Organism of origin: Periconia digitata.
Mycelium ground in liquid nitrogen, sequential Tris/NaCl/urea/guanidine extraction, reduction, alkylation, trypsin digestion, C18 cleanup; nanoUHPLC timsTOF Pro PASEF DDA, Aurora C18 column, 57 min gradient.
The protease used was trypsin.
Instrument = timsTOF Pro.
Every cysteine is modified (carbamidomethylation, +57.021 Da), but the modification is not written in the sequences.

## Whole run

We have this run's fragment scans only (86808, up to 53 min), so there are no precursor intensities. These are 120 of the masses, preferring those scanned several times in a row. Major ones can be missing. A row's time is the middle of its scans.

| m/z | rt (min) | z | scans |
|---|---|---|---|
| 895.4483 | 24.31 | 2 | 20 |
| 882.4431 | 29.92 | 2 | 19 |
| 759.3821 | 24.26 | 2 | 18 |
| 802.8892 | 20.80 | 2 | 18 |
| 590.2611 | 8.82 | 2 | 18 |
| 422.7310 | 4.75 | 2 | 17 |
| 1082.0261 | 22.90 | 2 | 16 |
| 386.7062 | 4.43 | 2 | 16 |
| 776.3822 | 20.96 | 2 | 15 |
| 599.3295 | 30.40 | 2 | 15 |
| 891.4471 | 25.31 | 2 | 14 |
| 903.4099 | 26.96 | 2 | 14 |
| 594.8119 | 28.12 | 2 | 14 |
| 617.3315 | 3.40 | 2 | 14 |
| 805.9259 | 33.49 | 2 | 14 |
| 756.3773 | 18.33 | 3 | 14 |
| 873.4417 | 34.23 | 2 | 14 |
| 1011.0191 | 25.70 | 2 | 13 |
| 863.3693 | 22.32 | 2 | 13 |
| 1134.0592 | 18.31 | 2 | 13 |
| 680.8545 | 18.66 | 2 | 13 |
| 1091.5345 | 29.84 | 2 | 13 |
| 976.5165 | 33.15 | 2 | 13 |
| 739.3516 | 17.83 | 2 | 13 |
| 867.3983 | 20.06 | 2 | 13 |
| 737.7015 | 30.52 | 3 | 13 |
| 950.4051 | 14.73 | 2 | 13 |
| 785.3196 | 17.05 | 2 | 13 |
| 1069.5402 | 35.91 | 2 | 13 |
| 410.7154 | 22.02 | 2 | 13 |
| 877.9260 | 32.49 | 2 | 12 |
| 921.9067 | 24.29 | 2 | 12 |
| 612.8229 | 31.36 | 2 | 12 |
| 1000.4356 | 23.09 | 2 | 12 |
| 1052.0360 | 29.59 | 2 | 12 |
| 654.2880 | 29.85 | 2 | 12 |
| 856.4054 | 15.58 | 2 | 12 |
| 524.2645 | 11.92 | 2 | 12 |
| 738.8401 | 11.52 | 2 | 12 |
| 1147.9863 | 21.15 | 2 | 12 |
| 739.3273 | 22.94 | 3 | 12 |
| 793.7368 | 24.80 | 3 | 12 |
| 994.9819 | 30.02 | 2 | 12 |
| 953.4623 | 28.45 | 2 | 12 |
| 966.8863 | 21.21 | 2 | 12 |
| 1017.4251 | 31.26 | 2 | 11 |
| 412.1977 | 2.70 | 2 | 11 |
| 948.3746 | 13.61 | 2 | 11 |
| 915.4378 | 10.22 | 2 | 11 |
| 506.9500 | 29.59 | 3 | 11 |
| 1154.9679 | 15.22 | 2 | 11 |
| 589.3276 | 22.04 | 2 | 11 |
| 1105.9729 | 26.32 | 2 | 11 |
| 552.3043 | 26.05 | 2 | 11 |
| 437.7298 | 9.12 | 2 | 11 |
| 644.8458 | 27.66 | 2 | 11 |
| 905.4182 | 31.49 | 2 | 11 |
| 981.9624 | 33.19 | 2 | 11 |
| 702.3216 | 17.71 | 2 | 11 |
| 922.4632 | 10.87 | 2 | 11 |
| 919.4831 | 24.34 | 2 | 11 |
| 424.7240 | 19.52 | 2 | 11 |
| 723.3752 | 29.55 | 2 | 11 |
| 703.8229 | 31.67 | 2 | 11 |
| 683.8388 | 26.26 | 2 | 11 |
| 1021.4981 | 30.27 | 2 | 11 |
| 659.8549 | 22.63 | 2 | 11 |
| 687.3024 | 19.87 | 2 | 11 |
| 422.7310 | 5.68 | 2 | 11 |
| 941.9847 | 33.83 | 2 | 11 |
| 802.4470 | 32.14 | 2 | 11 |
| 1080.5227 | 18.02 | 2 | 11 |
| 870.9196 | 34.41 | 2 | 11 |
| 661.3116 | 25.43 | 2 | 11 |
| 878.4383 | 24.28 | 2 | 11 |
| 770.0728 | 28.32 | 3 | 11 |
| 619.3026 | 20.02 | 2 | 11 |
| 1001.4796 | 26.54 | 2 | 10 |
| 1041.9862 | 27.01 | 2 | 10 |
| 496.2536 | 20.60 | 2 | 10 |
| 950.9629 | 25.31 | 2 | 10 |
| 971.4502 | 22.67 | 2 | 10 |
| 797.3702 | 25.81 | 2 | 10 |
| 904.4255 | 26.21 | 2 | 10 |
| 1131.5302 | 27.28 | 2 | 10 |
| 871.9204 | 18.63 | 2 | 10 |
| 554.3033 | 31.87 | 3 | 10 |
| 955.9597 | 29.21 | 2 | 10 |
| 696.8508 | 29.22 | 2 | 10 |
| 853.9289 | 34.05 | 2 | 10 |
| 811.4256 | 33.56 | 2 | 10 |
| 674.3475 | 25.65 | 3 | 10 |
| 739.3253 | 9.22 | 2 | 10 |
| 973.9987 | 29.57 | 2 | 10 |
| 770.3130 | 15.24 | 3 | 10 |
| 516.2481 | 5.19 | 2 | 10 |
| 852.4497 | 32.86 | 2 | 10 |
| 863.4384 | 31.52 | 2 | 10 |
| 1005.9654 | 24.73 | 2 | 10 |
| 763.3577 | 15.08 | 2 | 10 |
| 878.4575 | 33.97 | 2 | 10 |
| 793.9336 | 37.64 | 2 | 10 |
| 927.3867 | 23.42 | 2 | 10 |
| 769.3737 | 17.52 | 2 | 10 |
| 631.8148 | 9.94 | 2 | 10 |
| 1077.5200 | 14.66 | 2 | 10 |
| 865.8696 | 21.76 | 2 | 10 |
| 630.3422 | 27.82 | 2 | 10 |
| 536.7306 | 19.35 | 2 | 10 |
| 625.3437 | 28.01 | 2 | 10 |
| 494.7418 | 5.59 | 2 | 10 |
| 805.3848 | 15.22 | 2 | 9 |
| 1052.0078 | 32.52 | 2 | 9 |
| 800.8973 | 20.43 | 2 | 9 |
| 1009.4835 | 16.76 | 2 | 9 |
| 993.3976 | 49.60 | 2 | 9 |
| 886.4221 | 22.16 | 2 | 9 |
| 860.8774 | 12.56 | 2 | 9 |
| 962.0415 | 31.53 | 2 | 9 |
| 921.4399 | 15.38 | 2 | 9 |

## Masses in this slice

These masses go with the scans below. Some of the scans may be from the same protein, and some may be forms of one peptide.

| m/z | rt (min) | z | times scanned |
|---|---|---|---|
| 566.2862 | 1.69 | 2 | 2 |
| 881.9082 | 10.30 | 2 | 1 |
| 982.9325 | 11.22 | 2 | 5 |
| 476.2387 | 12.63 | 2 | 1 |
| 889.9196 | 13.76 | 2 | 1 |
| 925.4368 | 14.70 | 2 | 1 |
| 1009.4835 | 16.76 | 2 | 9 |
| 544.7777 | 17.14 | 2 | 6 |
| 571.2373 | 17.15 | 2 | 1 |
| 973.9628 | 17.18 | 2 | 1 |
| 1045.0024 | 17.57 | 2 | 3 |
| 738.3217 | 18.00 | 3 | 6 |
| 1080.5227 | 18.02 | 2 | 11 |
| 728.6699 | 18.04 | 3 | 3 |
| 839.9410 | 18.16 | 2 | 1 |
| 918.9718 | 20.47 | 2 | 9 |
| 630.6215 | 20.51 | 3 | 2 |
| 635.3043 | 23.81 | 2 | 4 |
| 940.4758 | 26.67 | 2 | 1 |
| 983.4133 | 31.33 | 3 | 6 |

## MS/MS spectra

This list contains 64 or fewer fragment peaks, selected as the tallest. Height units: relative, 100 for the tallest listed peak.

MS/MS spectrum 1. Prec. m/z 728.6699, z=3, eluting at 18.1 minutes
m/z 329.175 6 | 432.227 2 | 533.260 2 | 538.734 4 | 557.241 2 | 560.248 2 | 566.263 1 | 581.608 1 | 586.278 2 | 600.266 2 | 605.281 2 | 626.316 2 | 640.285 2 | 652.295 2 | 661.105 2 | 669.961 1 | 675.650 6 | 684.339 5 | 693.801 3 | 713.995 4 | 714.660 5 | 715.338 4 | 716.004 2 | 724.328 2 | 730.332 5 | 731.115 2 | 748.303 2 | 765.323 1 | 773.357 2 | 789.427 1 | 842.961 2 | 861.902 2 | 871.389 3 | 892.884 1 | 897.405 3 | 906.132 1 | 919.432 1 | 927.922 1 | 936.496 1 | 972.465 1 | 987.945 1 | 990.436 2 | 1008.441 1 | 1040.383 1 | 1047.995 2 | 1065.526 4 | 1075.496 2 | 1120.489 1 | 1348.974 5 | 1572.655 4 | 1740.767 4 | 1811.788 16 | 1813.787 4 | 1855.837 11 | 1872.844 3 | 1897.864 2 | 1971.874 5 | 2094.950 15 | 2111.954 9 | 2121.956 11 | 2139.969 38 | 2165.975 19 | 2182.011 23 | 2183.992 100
Candidates, best first:
1. APAAEAEKPAEPAEETPAAPAAA with an aluminium ion in place of three protons (+23.958 Da) (unlocalised), probability 40%
Source protein: 14-3-3 domain-containing protein (PDIGIT_LOCUS14638, A0A9W4UV05), if the peptide is right
Fragment ions:
y4 329.175
y21(2+) 1008.441
b7 640.285
b10 936.496
b11 1065.526
b11(2+) 533.260
b14(2+) 693.801
b18(2+) 892.884
b19 1855.837
b22 2094.950
b22(2+) 1047.995
b10-NH3 919.432
p 2183.992

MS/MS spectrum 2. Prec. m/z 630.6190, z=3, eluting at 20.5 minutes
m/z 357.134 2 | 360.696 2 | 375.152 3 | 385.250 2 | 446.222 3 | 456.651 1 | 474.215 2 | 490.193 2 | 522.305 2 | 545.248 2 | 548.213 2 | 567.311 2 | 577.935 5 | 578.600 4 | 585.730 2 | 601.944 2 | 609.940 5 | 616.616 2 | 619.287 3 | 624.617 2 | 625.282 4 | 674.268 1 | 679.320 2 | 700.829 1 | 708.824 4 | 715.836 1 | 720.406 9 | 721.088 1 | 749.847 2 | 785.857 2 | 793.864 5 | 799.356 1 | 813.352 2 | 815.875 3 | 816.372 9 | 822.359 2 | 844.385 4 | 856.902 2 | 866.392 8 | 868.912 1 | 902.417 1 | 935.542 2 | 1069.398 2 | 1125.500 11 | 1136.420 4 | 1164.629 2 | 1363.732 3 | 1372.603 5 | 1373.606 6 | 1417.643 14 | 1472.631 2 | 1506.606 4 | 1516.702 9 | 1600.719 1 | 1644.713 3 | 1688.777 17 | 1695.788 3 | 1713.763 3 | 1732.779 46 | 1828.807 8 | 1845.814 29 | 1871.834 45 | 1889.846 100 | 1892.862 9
Candidates, best first:
1. SATDVAQTELTPTHPIR and an iron(III) ion in place of three protons (+52.911 Da), position not fixed by the fragments, probability 40%
Source protein: 14-3-3 domain-containing protein (PDIGIT_LOCUS14638, A0A9W4UV05), if the peptide is right
Fragment ions:
y3 385.250
y4 522.305
y6 720.406
y12(2+) 708.824
y14(2+) 815.875
y15(2+) 866.392
b4 375.152
b5 474.215
b6 545.248
b10 1069.398
y13-NH3(2+) 749.847
y15-H2O 1713.763
b4-H2O 357.134
a5 446.222
p-H2O(3+) 624.617
p 1889.846

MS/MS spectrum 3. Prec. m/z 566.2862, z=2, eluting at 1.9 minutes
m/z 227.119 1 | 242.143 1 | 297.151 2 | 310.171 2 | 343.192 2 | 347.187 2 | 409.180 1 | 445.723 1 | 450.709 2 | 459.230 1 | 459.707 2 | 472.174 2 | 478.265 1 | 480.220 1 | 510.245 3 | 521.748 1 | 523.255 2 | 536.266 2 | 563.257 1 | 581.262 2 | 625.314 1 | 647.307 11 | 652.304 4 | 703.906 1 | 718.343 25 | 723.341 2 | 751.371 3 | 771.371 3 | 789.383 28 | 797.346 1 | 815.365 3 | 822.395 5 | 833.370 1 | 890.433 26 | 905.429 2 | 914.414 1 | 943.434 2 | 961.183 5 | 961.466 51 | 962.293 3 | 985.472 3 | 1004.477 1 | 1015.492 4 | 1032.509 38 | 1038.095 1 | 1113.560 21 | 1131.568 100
Candidates, best first:
1. VAATAAHEAYK, probability 99%
Source protein: 14-3-3 domain-containing protein (PDIGIT_LOCUS14638, A0A9W4UV05)
Fragment ions:
y2 310.171
y4 510.245
y5 647.307
y6 718.343
y7 789.383
y8 890.433
y8(2+) 445.723
y9 961.466
y10 1032.509
b4 343.192
b8 751.371
b9 822.395
b10 985.472
y7-H2O 771.371
y10-NH3 1015.492
p 1131.568
AAHE internal 409.180

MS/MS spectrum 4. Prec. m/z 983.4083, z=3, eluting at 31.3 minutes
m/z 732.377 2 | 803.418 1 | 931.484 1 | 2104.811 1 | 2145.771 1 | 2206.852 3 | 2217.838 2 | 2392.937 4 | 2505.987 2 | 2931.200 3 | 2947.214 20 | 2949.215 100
Candidates, best first:
1. DNLTLWTSSDGAEAETSGEGAAATTPAGSK + an iron(III) ion in place of three protons (+52.911 Da) (site open), probability 40%
Source protein: 14-3-3 domain-containing protein (PDIGIT_LOCUS14638, A0A9W4UV05), if the peptide is right
Fragment ions:
y8 732.377
y9 803.418
y11 931.484
y23 2104.811
b21 2145.771

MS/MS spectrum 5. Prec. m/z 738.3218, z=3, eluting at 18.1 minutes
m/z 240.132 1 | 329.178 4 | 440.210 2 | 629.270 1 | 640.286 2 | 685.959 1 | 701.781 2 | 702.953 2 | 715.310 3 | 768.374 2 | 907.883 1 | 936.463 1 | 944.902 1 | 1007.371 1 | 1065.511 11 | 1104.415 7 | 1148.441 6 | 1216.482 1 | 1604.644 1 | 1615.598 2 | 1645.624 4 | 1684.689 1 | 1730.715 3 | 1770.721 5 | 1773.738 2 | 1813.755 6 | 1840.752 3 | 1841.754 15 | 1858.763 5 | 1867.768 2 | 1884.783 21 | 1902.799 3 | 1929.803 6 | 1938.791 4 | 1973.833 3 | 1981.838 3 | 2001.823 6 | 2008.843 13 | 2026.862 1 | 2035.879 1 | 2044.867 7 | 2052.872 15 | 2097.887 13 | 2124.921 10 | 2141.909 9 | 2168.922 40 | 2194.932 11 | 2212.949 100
Candidates, best first:
1. APAAEAEKPAEPAEETPAAPAAA + an iron(III) ion in place of three protons (+52.911 Da) (site open), probability 90%
Source protein: 14-3-3 domain-containing protein (PDIGIT_LOCUS14638, A0A9W4UV05)
Fragment ions:
y4 329.178
y12 1148.441
y18 1773.738
y19 1902.799
y20 1973.833
y21 2044.867
y22 2141.909
b3 240.132
b5 440.210
b7 640.286
b8 768.374
b10 936.463
b11 1065.511
b16 1645.624
b18 1813.755
b19 1884.783
b20 1981.838
b21 2052.872
y17-H2O 1684.689
y21-H2O 2026.862
y22-NH3 2124.921
b19-NH3 1867.768
b21-NH3 2035.879
p 2212.949

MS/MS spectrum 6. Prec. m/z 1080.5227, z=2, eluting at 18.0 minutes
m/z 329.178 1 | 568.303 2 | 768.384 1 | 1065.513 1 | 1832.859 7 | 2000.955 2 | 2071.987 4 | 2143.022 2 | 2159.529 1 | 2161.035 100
Compared with scan 5, the neutral mass is about 52.91 Da lighter. The peaks in common include scan 5's b8, b11 and y4.
Candidates, best first:
1. APAAEAEKPAEPAEETPAAPAAA, probability 60%
Source protein: 14-3-3 domain-containing protein (PDIGIT_LOCUS14638, A0A9W4UV05), if the peptide is right
Fragment ions:
y4 329.178
y7 568.303
b8 768.384
b11 1065.513
y19-NH3 1832.859
y22-NH3 2071.987

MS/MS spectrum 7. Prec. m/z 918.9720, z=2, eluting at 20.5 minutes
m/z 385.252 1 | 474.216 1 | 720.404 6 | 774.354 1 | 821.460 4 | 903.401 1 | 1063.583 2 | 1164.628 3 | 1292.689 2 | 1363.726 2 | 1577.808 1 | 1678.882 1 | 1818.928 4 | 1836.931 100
Candidates, best first:
1. SATDVAQTELTPTHPIR, probability 99%
Source protein: 14-3-3 domain-containing protein (PDIGIT_LOCUS14638, A0A9W4UV05)
Fragment ions:
y3 385.252
y6 720.404
y7 821.460
y9 1063.583
y10 1164.628
y11 1292.689
y12 1363.726
y14 1577.808
y15 1678.882
b5 474.216
b8 774.354
b9 903.401
p 1836.931

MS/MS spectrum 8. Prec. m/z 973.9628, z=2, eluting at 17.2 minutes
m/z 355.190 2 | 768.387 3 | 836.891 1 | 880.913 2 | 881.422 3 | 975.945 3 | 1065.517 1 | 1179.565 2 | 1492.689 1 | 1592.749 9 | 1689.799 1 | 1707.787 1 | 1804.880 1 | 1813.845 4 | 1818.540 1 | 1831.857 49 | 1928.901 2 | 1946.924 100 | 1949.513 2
Compared with scan 5, this peptide measures about 266.03 Da lighter. Recurring here: that scan's b8 and b11. Shifted by that mass: scan 5's y20 to 1707.787 (y17 here).
Candidates, best first:
1. APAAEAEKPAEPAEETPAAP, probability 90%
Source protein: 14-3-3 domain-containing protein (PDIGIT_LOCUS14638, A0A9W4UV05)
Fragment ions:
y12 1179.565
y17 1707.787
b8 768.387
b11 1065.517
b16 1592.749
b17 1689.799
b18(2+) 880.913
b19 1831.857
y18-NH3(2+) 881.422
b17-NH3(2+) 836.891
b19-H2O 1813.845
p 1946.924

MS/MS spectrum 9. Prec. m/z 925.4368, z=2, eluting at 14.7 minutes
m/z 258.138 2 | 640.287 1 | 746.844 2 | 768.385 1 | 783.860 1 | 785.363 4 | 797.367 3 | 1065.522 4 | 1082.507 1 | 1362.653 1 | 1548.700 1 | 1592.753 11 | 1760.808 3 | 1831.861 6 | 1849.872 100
Relative to scan 8, this peptide measures about 97.05 Da lighter. Recurring here: that scan's b8, b11 and b16. Moved by the same mass: that scan's y12 to 1082.507 (y11 here).
Candidates, best first:
1. APAAEAEKPAEPAEETPAA, probability 90%
Source protein: 14-3-3 domain-containing protein (PDIGIT_LOCUS14638, A0A9W4UV05)
Fragment ions:
y8 785.363
y11 1082.507
b7 640.287
b8 768.385
b11 1065.522
b14 1362.653
b16 1592.753
b18 1760.808
y16-NH3(2+) 797.367
p 1849.872

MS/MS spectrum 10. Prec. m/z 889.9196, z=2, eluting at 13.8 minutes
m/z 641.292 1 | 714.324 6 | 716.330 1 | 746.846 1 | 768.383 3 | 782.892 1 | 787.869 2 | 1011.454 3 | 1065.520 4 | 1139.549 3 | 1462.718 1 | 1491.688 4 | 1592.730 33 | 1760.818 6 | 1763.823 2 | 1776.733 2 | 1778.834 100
Compared with scan 9, this peptide measures about 71.03 Da lighter. Recurring here: scan 9's b8, b11 and b16. Shifted by that mass: that scan's y8 to 714.324 (y7 here), y11 to 1011.454 (y10 here).
Candidates, best first:
1. APAAEAEKPAEPAEETPA, probability 90%
Source protein: 14-3-3 domain-containing protein (PDIGIT_LOCUS14638, A0A9W4UV05)
Fragment ions:
y7 714.324
y10 1011.454
y11 1139.549
b8 768.383
b11 1065.520
b15 1491.688
b16 1592.730
b16-H2O(2+) 787.869
p 1778.834

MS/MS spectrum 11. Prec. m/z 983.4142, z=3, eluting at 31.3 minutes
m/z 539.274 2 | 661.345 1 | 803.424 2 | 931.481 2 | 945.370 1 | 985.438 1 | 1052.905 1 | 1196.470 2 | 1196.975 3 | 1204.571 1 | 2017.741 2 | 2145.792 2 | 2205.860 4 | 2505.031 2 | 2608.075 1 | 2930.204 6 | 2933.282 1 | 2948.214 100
Candidates, best first:
1. DNLTLWTSSDGAEAETSGEGAAATTPAGSK + an iron(III) ion in place of three protons (+52.911 Da) (site open), probability 40%
Source protein: 14-3-3 domain-containing protein (PDIGIT_LOCUS14638, A0A9W4UV05), if the peptide is right
Fragment ions:
y7 661.345
y9 803.424
y11 931.481
y14 1204.571
y23(2+) 1052.905
y24 2205.860
y25(2+) 1196.470
y26 2505.031
b19 2017.741
b21 2145.792
b5-H2O 539.274
p 2948.214
y25(2+)+i 1196.975

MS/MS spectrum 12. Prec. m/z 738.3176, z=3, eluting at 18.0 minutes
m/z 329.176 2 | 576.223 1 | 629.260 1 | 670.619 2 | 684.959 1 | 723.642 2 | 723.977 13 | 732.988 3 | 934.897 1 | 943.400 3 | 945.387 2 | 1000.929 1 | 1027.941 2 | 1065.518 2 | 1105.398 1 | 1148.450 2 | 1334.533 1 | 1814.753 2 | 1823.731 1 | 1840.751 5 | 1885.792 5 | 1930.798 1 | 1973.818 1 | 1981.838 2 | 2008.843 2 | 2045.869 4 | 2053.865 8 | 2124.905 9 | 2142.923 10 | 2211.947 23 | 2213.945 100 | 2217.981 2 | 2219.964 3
Candidates, best first:
1. APAAEAEKPAEPAEETPAAPAAA + an iron(III) ion in place of three protons (+52.911 Da) (site open), probability 40%
Source protein: 14-3-3 domain-containing protein (PDIGIT_LOCUS14638, A0A9W4UV05), if the peptide is right
Fragment ions:
y4 329.176
y12 1148.450
y20 1973.818
b11 1065.518
b20 1981.838
y19-NH3 1885.792
y19-NH3(2+) 943.400
y22-NH3 2124.905

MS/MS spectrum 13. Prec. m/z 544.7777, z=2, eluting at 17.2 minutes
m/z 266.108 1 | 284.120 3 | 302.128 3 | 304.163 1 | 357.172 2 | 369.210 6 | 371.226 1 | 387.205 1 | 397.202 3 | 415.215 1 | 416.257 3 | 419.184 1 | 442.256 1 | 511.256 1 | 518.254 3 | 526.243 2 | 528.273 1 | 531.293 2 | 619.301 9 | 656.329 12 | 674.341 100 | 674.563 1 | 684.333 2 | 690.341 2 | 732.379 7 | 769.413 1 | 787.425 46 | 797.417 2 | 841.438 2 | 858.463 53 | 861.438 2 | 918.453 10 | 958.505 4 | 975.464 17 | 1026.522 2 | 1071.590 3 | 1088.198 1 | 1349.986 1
Candidates, best first:
1. IGGELTVDER, probability 99%
Source protein: 14-3-3 domain-containing protein (PDIGIT_LOCUS14638, A0A9W4UV05)
Fragment ions:
y2 304.163
y3 419.184
y4 518.254
y5 619.301
y6 732.379
y7 861.438
y8 918.453
y9 975.464
b4 357.172

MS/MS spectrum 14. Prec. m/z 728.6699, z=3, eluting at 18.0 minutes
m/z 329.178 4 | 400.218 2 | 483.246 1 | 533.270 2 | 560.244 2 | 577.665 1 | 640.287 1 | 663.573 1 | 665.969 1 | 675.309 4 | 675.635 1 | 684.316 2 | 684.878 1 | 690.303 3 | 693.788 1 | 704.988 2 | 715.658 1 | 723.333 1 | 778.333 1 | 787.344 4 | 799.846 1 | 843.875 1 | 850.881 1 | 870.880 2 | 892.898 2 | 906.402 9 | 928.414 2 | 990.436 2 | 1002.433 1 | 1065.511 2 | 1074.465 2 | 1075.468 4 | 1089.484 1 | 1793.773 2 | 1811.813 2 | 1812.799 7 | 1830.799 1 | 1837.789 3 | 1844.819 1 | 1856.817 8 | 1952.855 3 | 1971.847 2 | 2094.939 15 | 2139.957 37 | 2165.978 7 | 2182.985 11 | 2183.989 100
Candidates, best first:
1. APAAEAEKPAEPAEETPAAPAAA with an aluminium ion in place of three protons (+23.958 Da); the site is not settled, probability 40%
Source protein: 14-3-3 domain-containing protein (PDIGIT_LOCUS14638, A0A9W4UV05), if the peptide is right
Fragment ions:
y4 329.178
y5 400.218
y22(3+) 704.988
b7 640.287
b11 1065.511
b11(2+) 533.270
b18(2+) 892.898
b19(2+) 928.414
b20 1952.855
b22 2094.939
y19-NH3 1856.817
b16-H2O(2+) 799.846
b19-H2O 1837.789
p 2183.989

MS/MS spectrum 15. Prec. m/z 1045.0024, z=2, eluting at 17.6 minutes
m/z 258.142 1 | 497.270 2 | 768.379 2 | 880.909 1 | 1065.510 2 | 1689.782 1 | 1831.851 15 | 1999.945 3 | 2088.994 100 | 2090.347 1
Compared with scan 8, the neutral mass is about 142.08 Da heavier. The peaks in common include that scan's b8, b11, b17, b18(2+) and b19.
Candidates, best first:
1. APAAEAEKPAEPAEETPAAPAA, probability 90%
Source protein: 14-3-3 domain-containing protein (PDIGIT_LOCUS14638, A0A9W4UV05)
Fragment ions:
y3 258.142
y6 497.270
b8 768.379
b11 1065.510
b17 1689.782
b18(2+) 880.909
b19 1831.851
b21 1999.945
p 2088.994

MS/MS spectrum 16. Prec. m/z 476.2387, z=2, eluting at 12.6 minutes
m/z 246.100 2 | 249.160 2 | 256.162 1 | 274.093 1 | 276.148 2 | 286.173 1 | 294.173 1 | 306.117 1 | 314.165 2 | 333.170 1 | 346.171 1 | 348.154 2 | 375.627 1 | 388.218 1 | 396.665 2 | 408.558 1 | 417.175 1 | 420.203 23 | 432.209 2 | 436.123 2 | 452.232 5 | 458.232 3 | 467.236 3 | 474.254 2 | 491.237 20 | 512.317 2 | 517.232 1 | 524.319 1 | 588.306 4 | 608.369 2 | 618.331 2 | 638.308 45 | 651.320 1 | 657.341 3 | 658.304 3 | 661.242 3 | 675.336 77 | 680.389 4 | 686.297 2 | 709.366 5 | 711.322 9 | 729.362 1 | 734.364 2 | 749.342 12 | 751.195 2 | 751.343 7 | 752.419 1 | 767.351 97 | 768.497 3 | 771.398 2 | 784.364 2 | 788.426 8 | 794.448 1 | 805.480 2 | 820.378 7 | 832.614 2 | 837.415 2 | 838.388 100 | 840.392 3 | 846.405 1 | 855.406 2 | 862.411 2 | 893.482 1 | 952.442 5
Candidates, best first:
1. LAEFASGEK, probability 99%
Source protein: 14-3-3 domain-containing protein (PDIGIT_LOCUS14638, A0A9W4UV05)
Fragment ions:
y2 276.148
y3 333.170
y4 420.203
y5 491.237
y6 638.308
y7 767.351
y8 838.388
b3 314.165
y7-H2O 749.342
y8-H2O 820.378
b7-H2O 658.304
a3 286.173
p-H2O(2+) 467.236
AEF internal 348.154

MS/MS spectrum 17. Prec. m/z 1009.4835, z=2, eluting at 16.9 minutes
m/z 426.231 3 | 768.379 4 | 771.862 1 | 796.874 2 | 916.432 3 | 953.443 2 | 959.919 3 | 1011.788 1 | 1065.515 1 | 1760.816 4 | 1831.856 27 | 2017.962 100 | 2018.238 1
Against scan 15, this peptide measures about 71.04 Da lighter. The peaks in common include that scan's b8, b11 and b19. Moved by the same mass: scan 15's y6 to 426.231 (y5 here).
Candidates, best first:
1. APAAEAEKPAEPAEETPAAPA, probability 90%
Source protein: 14-3-3 domain-containing protein (PDIGIT_LOCUS14638, A0A9W4UV05)
Fragment ions:
y5 426.231
y10 953.443
b8 768.379
b11 1065.515
b16(2+) 796.874
b18 1760.816
b19 1831.856
b19(2+) 916.432
p 2017.962

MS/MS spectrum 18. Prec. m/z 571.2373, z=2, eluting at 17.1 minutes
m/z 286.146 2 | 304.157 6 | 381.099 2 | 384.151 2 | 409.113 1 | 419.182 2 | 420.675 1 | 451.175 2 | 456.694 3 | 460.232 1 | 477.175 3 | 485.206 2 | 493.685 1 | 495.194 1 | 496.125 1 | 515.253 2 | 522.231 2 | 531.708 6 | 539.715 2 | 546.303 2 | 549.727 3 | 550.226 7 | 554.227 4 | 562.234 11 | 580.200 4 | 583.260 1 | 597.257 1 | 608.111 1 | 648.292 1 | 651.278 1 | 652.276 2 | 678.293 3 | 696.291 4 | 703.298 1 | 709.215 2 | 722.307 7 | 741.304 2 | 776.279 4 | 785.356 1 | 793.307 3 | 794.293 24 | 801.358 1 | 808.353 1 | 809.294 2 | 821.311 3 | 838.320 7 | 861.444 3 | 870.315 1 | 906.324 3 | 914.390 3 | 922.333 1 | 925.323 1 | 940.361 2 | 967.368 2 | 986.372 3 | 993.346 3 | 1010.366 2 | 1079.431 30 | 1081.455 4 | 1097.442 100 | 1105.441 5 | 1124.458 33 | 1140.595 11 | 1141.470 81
Candidates, best first: not identified

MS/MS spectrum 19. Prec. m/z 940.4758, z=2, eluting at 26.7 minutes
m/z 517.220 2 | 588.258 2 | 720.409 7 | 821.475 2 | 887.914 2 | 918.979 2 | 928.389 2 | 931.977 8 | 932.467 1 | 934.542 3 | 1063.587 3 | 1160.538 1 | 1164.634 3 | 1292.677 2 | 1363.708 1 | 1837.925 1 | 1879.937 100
Candidates, best first:
1. (+43.01)-SATDVAQTELTPTHPIR, probability 30%
Source protein: 14-3-3 domain-containing protein (PDIGIT_LOCUS14638, A0A9W4UV05), if the peptide is right
Fragment ions:
y6 720.409
y7 821.475
y8 934.542
y9 1063.587
y10 1164.634
y11 1292.677
y12 1363.708
b5 517.220
b6 588.258
b11 1160.538
b9-H2O 928.389
p-NH3(2+) 931.977
p 1879.937

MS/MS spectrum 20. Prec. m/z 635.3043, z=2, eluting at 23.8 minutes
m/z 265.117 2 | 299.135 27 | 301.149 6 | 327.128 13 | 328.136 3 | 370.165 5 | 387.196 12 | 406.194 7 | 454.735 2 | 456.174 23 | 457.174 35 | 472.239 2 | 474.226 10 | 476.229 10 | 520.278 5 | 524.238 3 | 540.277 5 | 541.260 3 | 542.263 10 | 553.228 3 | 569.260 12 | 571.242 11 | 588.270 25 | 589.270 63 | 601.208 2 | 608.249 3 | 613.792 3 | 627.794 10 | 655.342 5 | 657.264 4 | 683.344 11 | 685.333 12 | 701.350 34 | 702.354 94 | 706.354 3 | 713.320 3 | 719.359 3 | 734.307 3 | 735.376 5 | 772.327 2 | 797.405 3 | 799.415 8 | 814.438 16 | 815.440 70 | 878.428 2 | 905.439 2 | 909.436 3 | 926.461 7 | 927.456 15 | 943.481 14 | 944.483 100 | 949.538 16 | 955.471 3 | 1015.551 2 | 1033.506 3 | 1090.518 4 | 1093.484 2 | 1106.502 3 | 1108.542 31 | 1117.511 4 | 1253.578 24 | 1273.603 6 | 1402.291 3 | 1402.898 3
Candidates, best first:
1. YYEILNSPDR, probability 99%
Source protein: 14-3-3 domain-containing protein (PDIGIT_LOCUS14638, A0A9W4UV05)
Fragment ions:
y3 387.196
y4 474.226
y5 588.270
y6 701.350
y7 814.438
y8 943.481
y8(2+) 472.239
b2 327.128
b3 456.174
b4 569.260
y3-NH3 370.165
y5-NH3 571.242
y6-H2O 683.344
y7-NH3 797.405
y8-NH3 926.461
a2 299.135
a4 541.260
YEI internal 406.194

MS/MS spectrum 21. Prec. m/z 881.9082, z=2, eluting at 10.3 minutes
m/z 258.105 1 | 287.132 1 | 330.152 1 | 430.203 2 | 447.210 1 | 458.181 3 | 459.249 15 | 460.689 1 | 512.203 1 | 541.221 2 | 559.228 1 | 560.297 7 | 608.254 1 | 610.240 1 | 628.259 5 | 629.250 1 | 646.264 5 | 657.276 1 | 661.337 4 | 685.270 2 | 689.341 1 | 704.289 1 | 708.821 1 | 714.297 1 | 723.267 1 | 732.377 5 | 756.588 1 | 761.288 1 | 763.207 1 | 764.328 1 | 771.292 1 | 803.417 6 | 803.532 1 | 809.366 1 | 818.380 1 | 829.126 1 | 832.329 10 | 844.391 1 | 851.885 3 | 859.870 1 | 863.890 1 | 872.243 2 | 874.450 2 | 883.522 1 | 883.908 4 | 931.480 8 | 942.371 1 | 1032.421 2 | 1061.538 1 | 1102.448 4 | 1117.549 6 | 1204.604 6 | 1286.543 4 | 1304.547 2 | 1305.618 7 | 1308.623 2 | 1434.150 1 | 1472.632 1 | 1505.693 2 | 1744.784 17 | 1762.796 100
Candidates, best first:
1. GAEAETSGEGAAATTPAGSK, probability 99%
Source protein: 14-3-3 domain-containing protein (PDIGIT_LOCUS14638, A0A9W4UV05)
Fragment ions:
y5 459.249
y6 560.297
y7 661.337
y8 732.377
y9 803.417
y10 874.450
y11 931.480
y13 1117.549
y15 1305.618
y17 1505.693
b3 258.105
b5 458.181
b6 559.228
b7 646.264
b9 832.329
b13 1102.448
b15 1304.547
b17 1472.632
y16-H2O(2+) 708.821
y18-NH3(2+) 809.366
y19-H2O(2+) 844.391
b6-H2O 541.221
b7-H2O 628.259
b8-H2O 685.270
b11-H2O 942.371
b15-H2O 1286.543
p 1762.796

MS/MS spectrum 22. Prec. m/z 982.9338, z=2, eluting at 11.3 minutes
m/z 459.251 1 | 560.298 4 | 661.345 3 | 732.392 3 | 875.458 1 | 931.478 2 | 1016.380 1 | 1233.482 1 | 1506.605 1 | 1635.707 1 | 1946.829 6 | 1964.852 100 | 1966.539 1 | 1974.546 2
Compared with scan 21, the neutral mass is about 202.05 Da heavier. The peaks in common include that scan's y5, y6, y7 and y11. Shifted by that mass: that scan's b15 to 1506.605 (b17 here).
Candidates, best first:
1. SDGAEAETSGEGAAATTPAGSK, probability 60%
Source protein: 14-3-3 domain-containing protein (PDIGIT_LOCUS14638, A0A9W4UV05), if the peptide is right
Fragment ions:
y5 459.251
y6 560.298
y7 661.345
y11 931.478
b14 1233.482
b17 1506.605
b11-H2O 1016.380
p 1964.852

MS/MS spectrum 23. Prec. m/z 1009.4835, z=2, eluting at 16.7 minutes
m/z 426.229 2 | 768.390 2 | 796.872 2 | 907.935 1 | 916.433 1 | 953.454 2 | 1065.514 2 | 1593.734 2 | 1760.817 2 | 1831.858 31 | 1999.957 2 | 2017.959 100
The same precursor as scan 17 and at about the same time. Recurring here: scan 17's b8, b11, b16(2+), b18, b19, b19(2+), y5 and y10.
Candidates, best first:
1. APAAEAEKPAEPAEETPAAPA, probability 90%
Source protein: 14-3-3 domain-containing protein (PDIGIT_LOCUS14638, A0A9W4UV05)
Fragment ions:
y5 426.229
y10 953.454
b8 768.390
b11 1065.514
b16(2+) 796.872
b18 1760.817
b19 1831.858
b19(2+) 916.433
p 2017.959

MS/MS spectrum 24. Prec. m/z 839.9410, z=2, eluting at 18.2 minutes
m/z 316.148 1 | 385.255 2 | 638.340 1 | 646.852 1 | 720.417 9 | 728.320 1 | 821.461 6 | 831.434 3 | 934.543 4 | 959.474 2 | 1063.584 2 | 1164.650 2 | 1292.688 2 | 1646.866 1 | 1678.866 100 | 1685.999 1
Against scan 7, this peptide measures about 158.06 Da lighter. Recurring here: that scan's y3, y6, y7, y9, y10 and y11. Shifted by that mass: scan 7's b5 to 316.148 (b3 here).
Candidates, best first:
1. TDVAQTELTPTHPIR, probability 99%
Source protein: 14-3-3 domain-containing protein (PDIGIT_LOCUS14638, A0A9W4UV05)
Fragment ions:
y3 385.255
y6 720.417
y7 821.461
y8 934.543
y9 1063.584
y10 1164.650
y11 1292.688
y11(2+) 646.852
b3 316.148
b9 959.474
y11-NH3(2+) 638.340
b7-NH3 728.320
p-NH3(2+) 831.434
p 1678.866

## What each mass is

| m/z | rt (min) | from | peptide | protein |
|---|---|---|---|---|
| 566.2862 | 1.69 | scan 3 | VAATAAHEAYK | 14-3-3 domain-containing protein (A0A9W4UV05) |
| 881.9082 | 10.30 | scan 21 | GAEAETSGEGAAATTPAGSK | 14-3-3 domain-containing protein (A0A9W4UV05) |
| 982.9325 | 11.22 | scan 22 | SDGAEAETSGEGAAATTPAGSK (uncertain) | 14-3-3 domain-containing protein (A0A9W4UV05), if the peptide is right |
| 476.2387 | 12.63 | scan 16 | LAEFASGEK | 14-3-3 domain-containing protein (A0A9W4UV05) |
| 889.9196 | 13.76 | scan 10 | APAAEAEKPAEPAEETPA | 14-3-3 domain-containing protein (A0A9W4UV05) |
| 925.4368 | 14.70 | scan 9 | APAAEAEKPAEPAEETPAA | 14-3-3 domain-containing protein (A0A9W4UV05) |
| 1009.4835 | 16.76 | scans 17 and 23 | APAAEAEKPAEPAEETPAAPA | 14-3-3 domain-containing protein (A0A9W4UV05) |
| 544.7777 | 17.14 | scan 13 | IGGELTVDER | 14-3-3 domain-containing protein (A0A9W4UV05) |
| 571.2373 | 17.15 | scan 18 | not assigned | - |
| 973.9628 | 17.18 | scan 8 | APAAEAEKPAEPAEETPAAP | 14-3-3 domain-containing protein (A0A9W4UV05) |
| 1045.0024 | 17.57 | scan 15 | APAAEAEKPAEPAEETPAAPAA | 14-3-3 domain-containing protein (A0A9W4UV05) |
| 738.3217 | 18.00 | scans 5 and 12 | APAAEAEKPAEPAEETPAAPAAA + an iron(III) ion in place of three protons (+52.911 Da) (site open) | 14-3-3 domain-containing protein (A0A9W4UV05) |
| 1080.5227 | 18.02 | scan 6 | APAAEAEKPAEPAEETPAAPAAA (uncertain) | 14-3-3 domain-containing protein (A0A9W4UV05), if the peptide is right |
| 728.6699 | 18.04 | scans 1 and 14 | APAAEAEKPAEPAEETPAAPAAA with an aluminium ion in place of three protons (+23.958 Da) (unlocalised) (only a guess) | 14-3-3 domain-containing protein (A0A9W4UV05), if the peptide is right |
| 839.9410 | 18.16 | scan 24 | TDVAQTELTPTHPIR | 14-3-3 domain-containing protein (A0A9W4UV05) |
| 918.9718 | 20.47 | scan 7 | SATDVAQTELTPTHPIR | 14-3-3 domain-containing protein (A0A9W4UV05) |
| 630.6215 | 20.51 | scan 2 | SATDVAQTELTPTHPIR with an iron(III) ion in place of three protons (+52.911 Da); the site is not settled (only a guess) | 14-3-3 domain-containing protein (A0A9W4UV05), if the peptide is right |
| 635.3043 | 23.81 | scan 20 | YYEILNSPDR | 14-3-3 domain-containing protein (A0A9W4UV05) |
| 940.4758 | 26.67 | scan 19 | (+43.01)-SATDVAQTELTPTHPIR (only a guess) | 14-3-3 domain-containing protein (A0A9W4UV05), if the peptide is right |
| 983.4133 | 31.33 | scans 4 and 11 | DNLTLWTSSDGAEAETSGEGAAATTPAGSK plus an iron(III) ion in place of three protons (+52.911 Da), site not determined (only a guess) | 14-3-3 domain-containing protein (A0A9W4UV05), if the peptide is right |

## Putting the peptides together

- Scans 3, 5, 7, 8, 9, 10, 13, 15, 16, 17, 20, 21, 23 and 24: 13 peptides of 14-3-3 domain-containing protein (PDIGIT_LOCUS14638, A0A9W4UV05). These scans cover residues 158-167, 257-265, 268-295, 306-315, 361-380 and 386-408 of its 408 residues. Scans 1, 2, 4, 6, 11, 12, 14, 19 and 22 may belong here too.